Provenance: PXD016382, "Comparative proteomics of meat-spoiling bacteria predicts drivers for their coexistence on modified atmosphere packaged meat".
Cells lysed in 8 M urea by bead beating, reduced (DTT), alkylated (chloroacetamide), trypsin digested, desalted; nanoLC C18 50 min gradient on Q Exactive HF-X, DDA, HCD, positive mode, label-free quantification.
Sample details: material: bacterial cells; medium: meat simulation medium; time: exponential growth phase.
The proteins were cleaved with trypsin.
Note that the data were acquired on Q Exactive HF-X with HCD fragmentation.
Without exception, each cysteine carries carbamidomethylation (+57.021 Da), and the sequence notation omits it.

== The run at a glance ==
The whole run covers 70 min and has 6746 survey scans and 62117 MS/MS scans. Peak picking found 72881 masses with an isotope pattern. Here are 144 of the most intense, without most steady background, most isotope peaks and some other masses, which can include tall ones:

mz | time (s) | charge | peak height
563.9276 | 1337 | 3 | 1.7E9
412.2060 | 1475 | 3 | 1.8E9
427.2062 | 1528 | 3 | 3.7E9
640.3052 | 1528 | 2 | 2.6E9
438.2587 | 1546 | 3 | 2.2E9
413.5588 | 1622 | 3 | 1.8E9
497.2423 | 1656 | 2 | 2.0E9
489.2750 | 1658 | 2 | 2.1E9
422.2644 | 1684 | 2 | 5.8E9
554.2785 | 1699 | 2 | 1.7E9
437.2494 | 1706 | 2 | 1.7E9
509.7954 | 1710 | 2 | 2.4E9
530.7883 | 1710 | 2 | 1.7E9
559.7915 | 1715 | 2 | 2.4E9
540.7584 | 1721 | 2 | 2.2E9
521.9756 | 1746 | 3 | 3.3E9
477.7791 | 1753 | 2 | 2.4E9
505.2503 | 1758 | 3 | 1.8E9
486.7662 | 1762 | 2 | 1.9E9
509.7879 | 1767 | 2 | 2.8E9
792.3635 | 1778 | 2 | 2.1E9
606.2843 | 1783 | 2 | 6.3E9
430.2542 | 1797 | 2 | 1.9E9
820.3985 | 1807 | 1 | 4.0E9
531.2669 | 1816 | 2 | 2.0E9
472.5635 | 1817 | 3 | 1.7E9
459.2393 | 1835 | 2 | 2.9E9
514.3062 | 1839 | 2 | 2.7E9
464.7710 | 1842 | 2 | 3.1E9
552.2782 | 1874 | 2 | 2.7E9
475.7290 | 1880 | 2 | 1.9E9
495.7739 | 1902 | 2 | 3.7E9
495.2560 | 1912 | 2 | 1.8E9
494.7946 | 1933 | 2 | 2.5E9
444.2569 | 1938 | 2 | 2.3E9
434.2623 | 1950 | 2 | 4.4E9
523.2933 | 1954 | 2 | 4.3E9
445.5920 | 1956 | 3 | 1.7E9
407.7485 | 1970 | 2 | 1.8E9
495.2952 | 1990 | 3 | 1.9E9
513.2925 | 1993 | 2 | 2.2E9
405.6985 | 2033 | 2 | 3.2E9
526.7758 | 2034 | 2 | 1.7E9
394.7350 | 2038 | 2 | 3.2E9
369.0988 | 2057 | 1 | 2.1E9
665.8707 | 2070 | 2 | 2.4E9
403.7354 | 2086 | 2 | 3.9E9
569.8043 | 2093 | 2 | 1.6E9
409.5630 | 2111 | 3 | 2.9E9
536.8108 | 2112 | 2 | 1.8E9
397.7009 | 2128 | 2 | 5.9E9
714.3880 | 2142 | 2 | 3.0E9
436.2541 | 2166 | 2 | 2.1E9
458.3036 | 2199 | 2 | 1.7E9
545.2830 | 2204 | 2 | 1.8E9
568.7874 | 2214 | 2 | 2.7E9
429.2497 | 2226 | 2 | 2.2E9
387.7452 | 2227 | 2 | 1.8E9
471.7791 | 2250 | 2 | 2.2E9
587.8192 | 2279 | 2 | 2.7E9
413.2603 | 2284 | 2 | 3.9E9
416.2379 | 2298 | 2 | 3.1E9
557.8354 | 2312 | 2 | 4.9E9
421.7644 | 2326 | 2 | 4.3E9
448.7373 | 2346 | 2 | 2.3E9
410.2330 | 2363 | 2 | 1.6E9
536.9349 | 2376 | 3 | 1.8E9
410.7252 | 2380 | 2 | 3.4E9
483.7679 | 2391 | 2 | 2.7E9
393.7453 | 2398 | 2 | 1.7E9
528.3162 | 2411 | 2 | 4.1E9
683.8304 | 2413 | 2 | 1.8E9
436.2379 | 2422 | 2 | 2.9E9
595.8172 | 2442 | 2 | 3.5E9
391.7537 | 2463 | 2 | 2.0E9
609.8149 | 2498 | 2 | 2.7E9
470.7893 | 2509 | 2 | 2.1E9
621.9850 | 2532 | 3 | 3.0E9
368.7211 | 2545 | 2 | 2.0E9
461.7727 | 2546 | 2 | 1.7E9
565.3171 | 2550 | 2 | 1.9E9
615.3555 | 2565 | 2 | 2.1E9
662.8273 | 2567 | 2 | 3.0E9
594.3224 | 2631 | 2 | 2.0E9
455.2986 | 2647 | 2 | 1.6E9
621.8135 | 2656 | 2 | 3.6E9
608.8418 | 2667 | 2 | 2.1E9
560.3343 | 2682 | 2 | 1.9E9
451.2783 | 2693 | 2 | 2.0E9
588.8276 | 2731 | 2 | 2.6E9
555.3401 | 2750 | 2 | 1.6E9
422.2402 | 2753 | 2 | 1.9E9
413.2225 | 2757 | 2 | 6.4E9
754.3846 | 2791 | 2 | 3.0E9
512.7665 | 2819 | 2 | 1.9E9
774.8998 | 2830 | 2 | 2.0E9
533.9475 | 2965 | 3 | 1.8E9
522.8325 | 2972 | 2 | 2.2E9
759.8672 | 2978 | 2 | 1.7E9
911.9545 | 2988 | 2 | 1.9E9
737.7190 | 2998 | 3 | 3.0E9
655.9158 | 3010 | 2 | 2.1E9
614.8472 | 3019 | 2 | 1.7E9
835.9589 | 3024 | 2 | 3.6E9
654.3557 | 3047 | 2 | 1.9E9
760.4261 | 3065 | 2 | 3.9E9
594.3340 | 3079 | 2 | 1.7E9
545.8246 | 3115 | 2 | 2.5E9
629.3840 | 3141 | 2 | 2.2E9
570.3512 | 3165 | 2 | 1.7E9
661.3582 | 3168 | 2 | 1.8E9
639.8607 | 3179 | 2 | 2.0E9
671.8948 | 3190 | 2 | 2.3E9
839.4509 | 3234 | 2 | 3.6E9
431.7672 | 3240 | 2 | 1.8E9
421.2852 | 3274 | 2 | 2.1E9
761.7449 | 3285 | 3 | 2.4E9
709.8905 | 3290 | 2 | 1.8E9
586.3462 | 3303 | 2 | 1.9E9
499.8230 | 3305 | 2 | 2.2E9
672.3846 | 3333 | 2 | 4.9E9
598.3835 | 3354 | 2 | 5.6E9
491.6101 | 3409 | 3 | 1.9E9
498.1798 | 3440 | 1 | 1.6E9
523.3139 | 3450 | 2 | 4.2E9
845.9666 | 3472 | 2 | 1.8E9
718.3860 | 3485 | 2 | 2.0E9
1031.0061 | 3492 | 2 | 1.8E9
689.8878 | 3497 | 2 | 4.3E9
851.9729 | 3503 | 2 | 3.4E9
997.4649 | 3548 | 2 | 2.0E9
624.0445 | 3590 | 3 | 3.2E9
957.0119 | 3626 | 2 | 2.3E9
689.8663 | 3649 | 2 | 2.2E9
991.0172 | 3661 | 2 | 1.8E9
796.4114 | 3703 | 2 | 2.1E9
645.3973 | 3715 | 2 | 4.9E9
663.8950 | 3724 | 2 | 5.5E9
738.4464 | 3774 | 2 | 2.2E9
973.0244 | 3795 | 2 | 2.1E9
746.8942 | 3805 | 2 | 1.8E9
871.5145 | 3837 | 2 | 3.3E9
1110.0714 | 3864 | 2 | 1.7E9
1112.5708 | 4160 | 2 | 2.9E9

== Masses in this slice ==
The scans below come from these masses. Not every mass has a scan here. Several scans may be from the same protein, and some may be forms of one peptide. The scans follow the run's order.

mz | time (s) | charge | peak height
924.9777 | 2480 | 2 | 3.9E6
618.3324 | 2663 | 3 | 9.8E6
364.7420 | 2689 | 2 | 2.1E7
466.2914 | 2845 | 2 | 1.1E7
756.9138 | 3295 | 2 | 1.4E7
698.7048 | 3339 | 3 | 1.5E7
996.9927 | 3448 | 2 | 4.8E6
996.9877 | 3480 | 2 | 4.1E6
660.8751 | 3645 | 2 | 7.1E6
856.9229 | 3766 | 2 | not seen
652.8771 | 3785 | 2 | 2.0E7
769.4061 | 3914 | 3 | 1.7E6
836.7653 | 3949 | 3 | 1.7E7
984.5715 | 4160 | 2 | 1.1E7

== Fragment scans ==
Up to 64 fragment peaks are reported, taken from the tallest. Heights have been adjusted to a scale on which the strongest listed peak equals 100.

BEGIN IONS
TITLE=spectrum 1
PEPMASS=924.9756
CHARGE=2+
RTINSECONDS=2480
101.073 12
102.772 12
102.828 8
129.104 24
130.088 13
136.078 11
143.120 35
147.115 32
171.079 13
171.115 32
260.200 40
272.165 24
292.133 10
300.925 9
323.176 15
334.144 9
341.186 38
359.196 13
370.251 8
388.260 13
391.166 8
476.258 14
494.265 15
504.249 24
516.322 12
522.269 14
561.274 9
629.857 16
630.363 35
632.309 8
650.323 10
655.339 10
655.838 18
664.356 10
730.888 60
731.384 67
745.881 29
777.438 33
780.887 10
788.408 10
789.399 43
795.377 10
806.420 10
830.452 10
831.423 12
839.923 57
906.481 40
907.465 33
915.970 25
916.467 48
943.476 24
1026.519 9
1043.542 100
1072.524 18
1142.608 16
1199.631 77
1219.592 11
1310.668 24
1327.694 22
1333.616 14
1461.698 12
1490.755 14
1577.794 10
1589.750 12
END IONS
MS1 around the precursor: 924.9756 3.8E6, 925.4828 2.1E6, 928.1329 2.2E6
Peptide: GITSYQGVHEFNQQLK (secure, 99%)
Protein: isochorismate synthase (MX635_02480, A0AAW8RAE1)
Assigned peaks: y1 147.115 | y2 260.200 | y3 388.260 | y4 516.322 | y5 630.363 | y6 777.438 | y7 906.481 | y8 1043.542 | y8²⁺ 522.269 | y9 1142.608 | y10 1199.631 | y11 1327.694 | y11²⁺ 664.356 | y12 1490.755 | y12²⁺ 745.881 | y13 1577.794 | y13²⁺ 789.399 | y14²⁺ 839.923 | b2 171.115 | b3 272.165 | b4 359.196 | b6 650.323 | b8 806.420 | b9 943.476 | b10 1072.524 | b11 1219.592 | b13 1461.698 | b14 1589.750 | b14²⁺ 795.377 | y1-H2O 129.104 | y1-NH3 130.088 | y3-H2O 370.251 | y8-NH3 1026.519 | y11-NH3 1310.668 | y11-H2O²⁺ 655.339 | y11-NH3²⁺ 655.838 | y13-NH3²⁺ 780.887 | b4-H2O 341.186 | b5-H2O 504.249 | b6-H2O 632.309 | b8-H2O 788.408 | a2 143.120 | parent-H2O²⁺ 915.970 | parent-NH3²⁺ 916.467 | int YQ 292.133 | int EFN 391.166 | immonium Q 101.073 | immonium Y 136.078

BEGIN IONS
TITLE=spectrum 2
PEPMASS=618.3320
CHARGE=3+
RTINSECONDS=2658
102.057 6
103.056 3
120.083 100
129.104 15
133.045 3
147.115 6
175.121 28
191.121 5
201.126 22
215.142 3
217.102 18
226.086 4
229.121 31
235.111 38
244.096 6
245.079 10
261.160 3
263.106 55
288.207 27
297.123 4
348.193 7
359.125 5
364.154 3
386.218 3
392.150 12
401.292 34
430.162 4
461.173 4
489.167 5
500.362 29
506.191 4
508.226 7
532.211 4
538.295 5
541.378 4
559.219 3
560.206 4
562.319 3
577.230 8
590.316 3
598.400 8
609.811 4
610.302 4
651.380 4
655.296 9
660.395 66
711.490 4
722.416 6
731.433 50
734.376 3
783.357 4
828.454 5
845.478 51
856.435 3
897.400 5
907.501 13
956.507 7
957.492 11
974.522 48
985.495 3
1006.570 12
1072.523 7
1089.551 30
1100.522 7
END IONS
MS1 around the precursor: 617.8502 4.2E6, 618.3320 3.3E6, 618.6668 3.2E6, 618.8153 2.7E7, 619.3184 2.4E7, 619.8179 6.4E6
Peptide: KVTLVGLGSTNQFCSNK (secure, 99%)
Protein: isochorismate synthase (MX635_02480, A0AAW8RAE1)
Assigned peaks: y1 147.115 | y2 261.160 | y3 348.193 | y4 508.226 | y5 655.296 | y6 783.357 | y7 897.400 | b5 541.378 | b6 598.400 | b7 711.490 | y1-H2O 129.104 | immonium F 120.083 | immonium C(cam) 133.045
Another precursor seems to contribute: FDENACVIIR, charge 2, m/z 618.81; its peaks: y1 175.121 | b2 263.106 | y2 288.207 | b3 392.150 | y3 401.292 | y4 500.362 | b5 577.230 | y5 660.395 | y6 731.433 | y7 845.478 | y8 974.522 | y9 1089.551

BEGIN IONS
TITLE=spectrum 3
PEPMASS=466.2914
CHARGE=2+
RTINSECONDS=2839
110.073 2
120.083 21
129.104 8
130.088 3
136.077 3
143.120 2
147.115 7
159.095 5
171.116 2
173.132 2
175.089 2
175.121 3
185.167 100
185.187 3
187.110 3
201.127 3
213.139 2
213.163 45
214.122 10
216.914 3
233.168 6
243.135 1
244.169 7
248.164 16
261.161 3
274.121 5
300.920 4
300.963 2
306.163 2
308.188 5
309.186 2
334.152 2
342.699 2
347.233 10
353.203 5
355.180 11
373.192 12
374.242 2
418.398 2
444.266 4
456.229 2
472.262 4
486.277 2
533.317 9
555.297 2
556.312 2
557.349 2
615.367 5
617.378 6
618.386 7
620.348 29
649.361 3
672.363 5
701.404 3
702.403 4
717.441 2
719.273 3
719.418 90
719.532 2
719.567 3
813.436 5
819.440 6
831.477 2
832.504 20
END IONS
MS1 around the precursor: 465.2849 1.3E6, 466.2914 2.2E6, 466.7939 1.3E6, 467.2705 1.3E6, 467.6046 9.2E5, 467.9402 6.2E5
Peptide: VLVSWVTK (secure, 99%)
Protein: isochorismate synthase (MX635_02480, A0AAW8RAE1)
Assigned peaks: y1 147.115 | y2 248.164 | y3 347.233 | y4 533.317 | y5 620.348 | y6 719.418 | y7 832.504 | b2 213.163 | y1-H2O 129.104 | y1-NH3 130.088 | y6-H2O 701.404 | a2 185.167 | int VT-CO 173.132 | int VS 187.110 | int VT 201.127 | int SW 274.121 | int VSW-H2O 355.180 | int VSW 373.192 | int VSWV 472.262 | int LVSW 486.277 | immonium W 159.095

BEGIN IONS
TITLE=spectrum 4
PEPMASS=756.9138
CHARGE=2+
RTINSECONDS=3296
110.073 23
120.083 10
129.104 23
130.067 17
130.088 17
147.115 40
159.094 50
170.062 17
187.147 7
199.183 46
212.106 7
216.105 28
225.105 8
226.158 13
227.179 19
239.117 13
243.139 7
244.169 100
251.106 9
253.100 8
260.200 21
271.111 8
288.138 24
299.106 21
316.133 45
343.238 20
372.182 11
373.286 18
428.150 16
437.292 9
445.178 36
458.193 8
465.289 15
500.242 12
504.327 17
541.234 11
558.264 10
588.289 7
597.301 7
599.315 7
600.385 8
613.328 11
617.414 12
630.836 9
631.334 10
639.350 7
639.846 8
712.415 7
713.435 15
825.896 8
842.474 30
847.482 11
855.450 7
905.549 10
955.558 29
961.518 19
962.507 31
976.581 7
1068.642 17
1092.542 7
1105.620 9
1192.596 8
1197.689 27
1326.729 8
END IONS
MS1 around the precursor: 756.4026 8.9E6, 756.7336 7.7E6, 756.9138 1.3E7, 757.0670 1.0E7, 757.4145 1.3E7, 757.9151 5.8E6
Peptide: WEELLEEQIVPK (secure, 99%)
Protein: isochorismate synthase (MX635_02480, A0AAW8RAE1)
Assigned peaks: y1 147.115 | y2 244.169 | y3 343.238 | y6 713.435 | y7 842.474 | y8 955.558 | y9 1068.642 | y10 1197.689 | y11 1326.729 | b2 316.133 | b3 445.178 | b4 558.264 | y1-H2O 129.104 | y1-NH3 130.088 | y2-H2O 226.158 | a2 288.138 | int LL-CO 199.183 | int LL 227.179 | int EL 243.139 | int EEL 372.182 | int LEEQ 500.242 | immonium W 159.094

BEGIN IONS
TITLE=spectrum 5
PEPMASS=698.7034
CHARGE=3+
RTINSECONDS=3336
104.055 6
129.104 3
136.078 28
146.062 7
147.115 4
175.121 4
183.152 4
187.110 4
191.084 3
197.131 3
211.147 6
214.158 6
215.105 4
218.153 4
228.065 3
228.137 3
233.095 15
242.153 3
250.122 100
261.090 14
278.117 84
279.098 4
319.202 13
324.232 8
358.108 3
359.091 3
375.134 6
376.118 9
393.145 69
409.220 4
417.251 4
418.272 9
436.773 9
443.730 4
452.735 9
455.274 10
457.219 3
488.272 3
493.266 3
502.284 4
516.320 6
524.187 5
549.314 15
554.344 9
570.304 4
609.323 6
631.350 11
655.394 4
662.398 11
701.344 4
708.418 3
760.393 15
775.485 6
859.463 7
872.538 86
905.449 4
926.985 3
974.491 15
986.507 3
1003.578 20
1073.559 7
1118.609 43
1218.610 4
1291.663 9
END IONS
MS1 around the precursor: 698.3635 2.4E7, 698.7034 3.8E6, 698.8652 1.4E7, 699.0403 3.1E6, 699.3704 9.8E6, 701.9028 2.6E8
Peptide: QLLVEHDSVVDVEDVLER (probable, 90%)
Protein: isochorismate synthase (MX635_02480, A0AAW8RAE1)
Assigned peaks: y1 175.121 | y3 417.251 | y4 516.320 | y5 631.350 | y6 760.393 | y7 859.463 | y8 974.491 | y9 1073.559 | y16²⁺ 926.985 | b2 242.153 | b7-H2O²⁺ 409.220 | b8-NH3 905.449 | b8-H2O²⁺ 452.735 | b11-NH3 1218.610 | b11-H2O²⁺ 609.323 | a2 214.158
Another precursor seems to contribute: NYDMPIIMVTAK, charge 2, m/z 698.36; its peaks: y1 147.115 | y2 218.153 | b2 278.117 | y3 319.202 | b3 393.145 | y4 418.272 | b4 524.187 | y5 549.314 | y6 662.398 | y7 775.485 | y8 872.538 | y9 1003.578 | y10 1118.609

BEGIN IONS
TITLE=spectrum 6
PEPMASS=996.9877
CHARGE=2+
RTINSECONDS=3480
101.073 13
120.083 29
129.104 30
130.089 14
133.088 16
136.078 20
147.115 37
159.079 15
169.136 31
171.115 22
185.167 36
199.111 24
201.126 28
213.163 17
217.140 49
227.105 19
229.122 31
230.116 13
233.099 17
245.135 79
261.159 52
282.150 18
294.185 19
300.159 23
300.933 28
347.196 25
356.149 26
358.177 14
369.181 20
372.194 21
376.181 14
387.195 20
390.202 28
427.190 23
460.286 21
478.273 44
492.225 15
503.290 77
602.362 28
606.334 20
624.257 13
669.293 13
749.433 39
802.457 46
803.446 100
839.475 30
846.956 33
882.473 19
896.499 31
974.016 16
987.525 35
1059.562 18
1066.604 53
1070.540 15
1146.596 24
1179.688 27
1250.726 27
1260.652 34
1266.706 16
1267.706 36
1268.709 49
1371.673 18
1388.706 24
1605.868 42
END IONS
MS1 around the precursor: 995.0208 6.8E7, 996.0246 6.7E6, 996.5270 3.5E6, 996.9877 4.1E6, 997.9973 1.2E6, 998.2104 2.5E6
Peptide: LMMTQQNSYFFVLENK (probable, 90%)
Protein: isochorismate synthase (MX635_02480, A0AAW8RAE1)
Assigned peaks: y1 147.115 | y2 261.159 | y3 390.202 | y4 503.290 | y5 602.362 | y6 749.433 | y7 896.499 | y8 1059.562 | y9 1146.596 | y10 1260.652 | y11 1388.706 | b2 245.135 | b3 376.181 | y1-H2O 129.104 | y1-NH3 130.089 | y3-H2O 372.194 | y11-NH3 1371.673 | a2 217.140 | int TQQ 358.177 | immonium Q 101.073 | immonium F 120.083 | immonium Y 136.078
Another precursor seems to contribute: EVASPEEALAGVHEILAEK, charge 2, m/z 996.53; its peaks: b2 229.122 | b3 300.159 | y3 347.196 | b4 387.195 | y4 460.286 | y7 839.475 | y10 1066.604 | y11 1179.688 | y12 1250.726 | y15 1605.868

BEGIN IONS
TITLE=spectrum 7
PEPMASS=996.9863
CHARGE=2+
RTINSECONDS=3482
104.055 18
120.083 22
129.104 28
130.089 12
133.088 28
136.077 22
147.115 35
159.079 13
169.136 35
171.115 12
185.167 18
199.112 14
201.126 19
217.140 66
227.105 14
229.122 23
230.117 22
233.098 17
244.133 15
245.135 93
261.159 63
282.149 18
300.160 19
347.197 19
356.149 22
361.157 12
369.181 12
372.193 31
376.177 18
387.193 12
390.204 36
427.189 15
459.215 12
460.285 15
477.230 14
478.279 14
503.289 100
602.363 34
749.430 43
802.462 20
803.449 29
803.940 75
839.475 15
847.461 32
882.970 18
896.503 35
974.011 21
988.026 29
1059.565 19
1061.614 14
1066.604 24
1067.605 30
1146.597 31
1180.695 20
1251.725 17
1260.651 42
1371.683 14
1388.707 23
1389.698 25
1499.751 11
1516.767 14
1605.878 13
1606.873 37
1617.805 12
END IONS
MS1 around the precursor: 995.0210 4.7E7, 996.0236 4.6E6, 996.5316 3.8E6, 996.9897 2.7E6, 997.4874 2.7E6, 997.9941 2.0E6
Same precursor as scan 6 and at about the same time. The peaks in common include that scan's y4, y5, y6, y7, y8, y9, y10 and y11.
Peptide: LMMTQQNSYFFVLENK (probable, 90%)
Protein: isochorismate synthase (MX635_02480, A0AAW8RAE1)
Assigned peaks: y1 147.115 | y2 261.159 | y3 390.204 | y4 503.289 | y5 602.363 | y6 749.430 | y7 896.503 | y8 1059.565 | y9 1146.597 | y10 1260.651 | y11 1388.707 | y12 1516.767 | y13 1617.805 | b2 245.135 | b3 376.177 | b4 477.230 | y1-H2O 129.104 | y1-NH3 130.089 | y2-NH3 244.133 | y3-H2O 372.193 | y11-NH3 1371.683 | y12-NH3 1499.751 | b4-H2O 459.215 | a2 217.140 | int TQ 230.117 | int MT 233.098 | int MTQ 361.157 | immonium M 104.055 | immonium F 120.083 | immonium Y 136.077
Another precursor seems to contribute: EVASPEEALAGVHEILAEK, charge 2, m/z 996.53; its peaks: b2 229.122 | b3 300.160 | y3 347.197 | b4 387.193 | y4 460.285 | y7 839.475 | y10 1066.604 | y15 1605.878

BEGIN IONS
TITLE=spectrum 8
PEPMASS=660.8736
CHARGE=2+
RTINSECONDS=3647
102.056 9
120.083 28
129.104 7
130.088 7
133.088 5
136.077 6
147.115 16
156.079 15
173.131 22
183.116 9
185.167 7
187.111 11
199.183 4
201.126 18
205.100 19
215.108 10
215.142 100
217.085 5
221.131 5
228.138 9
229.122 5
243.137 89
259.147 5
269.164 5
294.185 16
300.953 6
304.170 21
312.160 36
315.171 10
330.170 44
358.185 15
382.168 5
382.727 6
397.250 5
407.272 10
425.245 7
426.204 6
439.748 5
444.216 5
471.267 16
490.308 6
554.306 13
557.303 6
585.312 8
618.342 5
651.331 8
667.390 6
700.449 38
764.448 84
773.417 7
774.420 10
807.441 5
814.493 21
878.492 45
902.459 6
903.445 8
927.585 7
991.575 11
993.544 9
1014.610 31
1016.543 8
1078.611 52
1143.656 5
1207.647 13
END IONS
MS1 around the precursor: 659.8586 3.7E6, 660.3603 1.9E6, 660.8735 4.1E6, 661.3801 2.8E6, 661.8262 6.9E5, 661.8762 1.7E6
Peptide: IESLNPLM(+15.99)IFK (secure, 99%)
Protein: isochorismate synthase (MX635_02480, A0AAW8RAE1)
Assigned peaks: y1 147.115 | y2 294.185 | y3 407.272 | y4 554.306 | y5 667.390 | y6 764.448 | y6²⁺ 382.727 | y7 878.492 | y7²⁺ 439.748 | y8 991.575 | y9 1078.611 | y10 1207.647 | b2 243.137 | b3 330.170 | b5 557.303 | y1-H2O 129.104 | y1-NH3 130.088 | y4-CH4SO 490.308 | y6-CH4SO 700.449 | y7-CH4SO 814.493 | y9-CH4SO 1014.610 | y10-CH4SO 1143.656 | b3-H2O 312.160 | b4-H2O 425.245 | a2 215.142 | int SL-CO 173.131 | int SL-H2O 183.116 | int SL 201.126 | int ES 217.085 | int LN 228.138 | int SLN 315.171 | int PLM(+15.99) 358.185 | int ESLN 444.216 | int PLM(+15.99)I 471.267 | int PLM(+15.99)IF 618.342 | immonium E 102.056 | immonium F 120.083

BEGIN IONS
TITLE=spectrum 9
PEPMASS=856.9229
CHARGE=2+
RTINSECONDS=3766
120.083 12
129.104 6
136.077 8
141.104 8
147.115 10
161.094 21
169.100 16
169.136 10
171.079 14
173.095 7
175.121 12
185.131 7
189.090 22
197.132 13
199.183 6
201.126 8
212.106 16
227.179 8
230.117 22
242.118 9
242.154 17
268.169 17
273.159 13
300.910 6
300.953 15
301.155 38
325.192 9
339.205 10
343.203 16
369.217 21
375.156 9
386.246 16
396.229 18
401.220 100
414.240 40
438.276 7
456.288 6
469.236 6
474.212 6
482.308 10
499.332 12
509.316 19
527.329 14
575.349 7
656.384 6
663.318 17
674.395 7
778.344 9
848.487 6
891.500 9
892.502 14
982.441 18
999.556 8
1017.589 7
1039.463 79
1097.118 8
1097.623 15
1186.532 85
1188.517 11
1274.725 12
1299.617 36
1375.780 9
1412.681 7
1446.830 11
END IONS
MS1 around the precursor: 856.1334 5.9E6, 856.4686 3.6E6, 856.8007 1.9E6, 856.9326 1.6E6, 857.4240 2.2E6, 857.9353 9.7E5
Peptide: ATGALLFGGFDFDPER (probable, 90%)
Protein: isochorismate synthase (MX635_02480, A0AAW8RAE1)
Assigned peaks: y1 175.121 | y3 401.220 | y5 663.318 | y6 778.344 | y8 982.441 | y9 1039.463 | y10 1186.532 | y11 1299.617 | b2 173.095 | b3 230.117 | b4 301.155 | b5 414.240 | b6 527.329 | b7 674.395 | b3-H2O 212.106 | b5-H2O 396.229 | b6-H2O 509.316 | b7-H2O 656.384 | a4 273.159 | a5 386.246 | a6 499.332 | int AL 185.131 | int LL-CO 199.183 | int LL 227.179 | int GAL 242.154 | int TGAL 343.203 | immonium F 120.083

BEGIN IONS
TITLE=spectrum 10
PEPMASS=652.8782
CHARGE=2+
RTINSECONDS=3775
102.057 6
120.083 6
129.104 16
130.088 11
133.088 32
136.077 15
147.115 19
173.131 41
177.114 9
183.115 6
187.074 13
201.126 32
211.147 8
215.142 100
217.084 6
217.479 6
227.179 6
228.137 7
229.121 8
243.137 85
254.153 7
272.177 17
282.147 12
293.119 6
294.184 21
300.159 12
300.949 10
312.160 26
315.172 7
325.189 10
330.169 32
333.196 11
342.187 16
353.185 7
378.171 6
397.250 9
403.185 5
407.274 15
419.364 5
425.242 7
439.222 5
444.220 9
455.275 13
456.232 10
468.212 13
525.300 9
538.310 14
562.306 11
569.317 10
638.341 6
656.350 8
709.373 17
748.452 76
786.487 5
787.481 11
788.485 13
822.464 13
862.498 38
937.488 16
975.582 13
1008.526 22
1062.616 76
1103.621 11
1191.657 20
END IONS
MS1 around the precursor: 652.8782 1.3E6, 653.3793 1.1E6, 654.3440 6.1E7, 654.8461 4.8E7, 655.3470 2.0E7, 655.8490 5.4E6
Compared with scan 8, the neutral mass is about 15.99 Da lighter. Recurring here: scan 8's b2, b3, y1, y2 and y3. Shifted by that mass: scan 8's y4 to 538.310, y6 to 748.452, y7 to 862.498, y8 to 975.582, y9 to 1062.616.
Peptide: IESLNPLMIFK (secure, 99%)
Protein: isochorismate synthase (MX635_02480, A0AAW8RAE1)
Assigned peaks: y1 147.115 | y2 294.184 | y3 407.274 | y4 538.310 | y6 748.452 | y7 862.498 | y8 975.582 | y9 1062.616 | y10 1191.657 | b2 243.137 | b3 330.169 | y1-H2O 129.104 | y1-NH3 130.088 | b3-H2O 312.160 | b4-H2O 425.242 | a2 215.142 | int SL-CO 173.131 | int SL-H2O 183.115 | int SL 201.126 | int PL 211.147 | int ES 217.084 | int LN 228.137 | int SLN 315.172 | int LNP 325.189 | int PLM 342.187 | int PLMI 455.275 | int NPLM 456.232 | immonium E 102.057 | immonium F 120.083

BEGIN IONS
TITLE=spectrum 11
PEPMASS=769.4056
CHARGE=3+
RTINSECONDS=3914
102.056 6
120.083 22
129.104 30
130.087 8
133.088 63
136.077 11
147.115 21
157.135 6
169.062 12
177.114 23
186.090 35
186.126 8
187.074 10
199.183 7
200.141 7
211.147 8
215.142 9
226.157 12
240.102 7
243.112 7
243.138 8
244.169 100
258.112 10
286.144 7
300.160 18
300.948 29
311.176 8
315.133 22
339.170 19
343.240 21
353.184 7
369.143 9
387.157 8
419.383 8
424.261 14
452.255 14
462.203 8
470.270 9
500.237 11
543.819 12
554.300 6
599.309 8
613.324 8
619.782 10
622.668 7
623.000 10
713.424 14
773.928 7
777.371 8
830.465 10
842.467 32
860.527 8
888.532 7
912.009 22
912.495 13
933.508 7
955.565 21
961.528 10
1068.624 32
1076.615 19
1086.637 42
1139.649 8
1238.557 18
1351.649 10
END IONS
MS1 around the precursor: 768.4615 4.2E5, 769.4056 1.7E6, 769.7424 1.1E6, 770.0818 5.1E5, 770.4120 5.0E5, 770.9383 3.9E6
Relative to scan 4, this peptide measures about 793.38 Da heavier. The peaks in common include scan 4's y1, y2, y3, y6, y7, y8 and y9. Moved by the same mass: that scan's b3 to 1238.557 (b10 here), b4 to 1351.649 (b11 here).
Peptide: ANEFFGKWEELLEEQIVPK (secure, 99%)
Protein: isochorismate synthase (MX635_02480, A0AAW8RAE1)
Assigned peaks: y1 147.115 | y2 244.169 | y3 343.240 | y6 713.424 | y7 842.467 | y8 955.565 | y9 1068.624 | b2 186.090 | b3 315.133 | b4 462.203 | b10 1238.557 | b10²⁺ 619.782 | b11 1351.649 | y1-H2O 129.104 | y1-NH3 130.087 | y2-H2O 226.157 | b2-NH3 169.062 | b7-NH3 777.371 | int EEQ-H2O 369.143 | int EEQ 387.157 | int EQIV 470.270 | int LEEQ 500.237 | immonium E 102.056 | immonium F 120.083

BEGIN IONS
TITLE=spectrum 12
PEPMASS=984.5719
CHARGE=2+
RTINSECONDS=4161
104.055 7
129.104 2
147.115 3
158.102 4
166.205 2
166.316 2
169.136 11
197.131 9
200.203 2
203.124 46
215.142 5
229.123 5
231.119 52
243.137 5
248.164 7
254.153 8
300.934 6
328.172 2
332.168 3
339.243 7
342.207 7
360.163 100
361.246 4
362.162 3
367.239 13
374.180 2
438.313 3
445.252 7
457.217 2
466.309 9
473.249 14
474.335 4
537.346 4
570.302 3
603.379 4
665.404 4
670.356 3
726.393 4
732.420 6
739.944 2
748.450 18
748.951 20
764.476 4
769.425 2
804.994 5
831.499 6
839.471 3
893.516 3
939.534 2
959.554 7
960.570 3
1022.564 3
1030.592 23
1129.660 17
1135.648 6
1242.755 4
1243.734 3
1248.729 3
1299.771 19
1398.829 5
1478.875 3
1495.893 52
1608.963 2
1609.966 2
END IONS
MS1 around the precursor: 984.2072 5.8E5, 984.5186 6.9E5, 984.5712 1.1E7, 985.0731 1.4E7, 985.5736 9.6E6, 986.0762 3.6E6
Peptide: MVELPVGLVAQVEELLTK (secure, 99%)
Protein: isochorismate synthase (MX635_02480, A0AAW8RAE1)
Assigned peaks: y1 147.115 | y2 248.164 | y3 361.246 | y4 474.335 | y5 603.379 | y6 732.420 | y7 831.499 | y8 959.554 | y9 1030.592 | y10 1129.660 | y11 1242.755 | y12 1299.771 | y13 1398.829 | y14 1495.893 | y14²⁺ 748.450 | y15²⁺ 804.994 | b2 231.119 | b3 360.163 | b4 473.249 | b5 570.302 | b7 726.393 | y1-H2O 129.104 | y14-NH3 1478.875 | a2 203.124 | a3 332.168 | a4 445.252 | int PV-CO 169.136 | int PV 197.131 | int LT 215.142 | int VE 229.123 | int EL 243.137 | int PVG 254.153 | int VEL 342.207 | int LPVG 367.239 | int PVGLV 466.309 | int PVGLVA 537.346 | immonium M 104.055 | y14²⁺ 13C 748.951

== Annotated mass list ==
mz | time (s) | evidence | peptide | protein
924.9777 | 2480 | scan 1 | GITSYQGVHEFNQQLK | isochorismate synthase (A0AAW8RAE1)
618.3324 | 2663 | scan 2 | KVTLVGLGSTNQFCSNK | isochorismate synthase (A0AAW8RAE1)
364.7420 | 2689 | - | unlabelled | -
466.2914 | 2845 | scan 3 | VLVSWVTK | isochorismate synthase (A0AAW8RAE1)
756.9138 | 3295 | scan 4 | WEELLEEQIVPK | isochorismate synthase (A0AAW8RAE1)
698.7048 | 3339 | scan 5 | QLLVEHDSVVDVEDVLER | isochorismate synthase (A0AAW8RAE1)
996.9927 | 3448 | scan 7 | LMMTQQNSYFFVLENK | isochorismate synthase (A0AAW8RAE1)
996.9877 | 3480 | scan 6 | LMMTQQNSYFFVLENK | isochorismate synthase (A0AAW8RAE1)
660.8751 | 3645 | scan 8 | IESLNPLM(+15.99)IFK | isochorismate synthase (A0AAW8RAE1)
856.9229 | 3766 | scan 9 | ATGALLFGGFDFDPER | isochorismate synthase (A0AAW8RAE1)
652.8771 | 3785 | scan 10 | IESLNPLMIFK | isochorismate synthase (A0AAW8RAE1)
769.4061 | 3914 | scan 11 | ANEFFGKWEELLEEQIVPK | isochorismate synthase (A0AAW8RAE1)
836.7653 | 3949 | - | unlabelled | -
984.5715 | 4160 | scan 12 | MVELPVGLVAQVEELLTK | isochorismate synthase (A0AAW8RAE1)

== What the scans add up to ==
- Scans 1, 2, 3, 4, 5, 6, 7, 8, 9, 10, 11 and 12: 10 peptides of isochorismate synthase (MX635_02480, A0AAW8RAE1). These scans cover residues 1-18, 22-40, 59-91, 102-117, 163-181 and 223-256 of its 463 residues.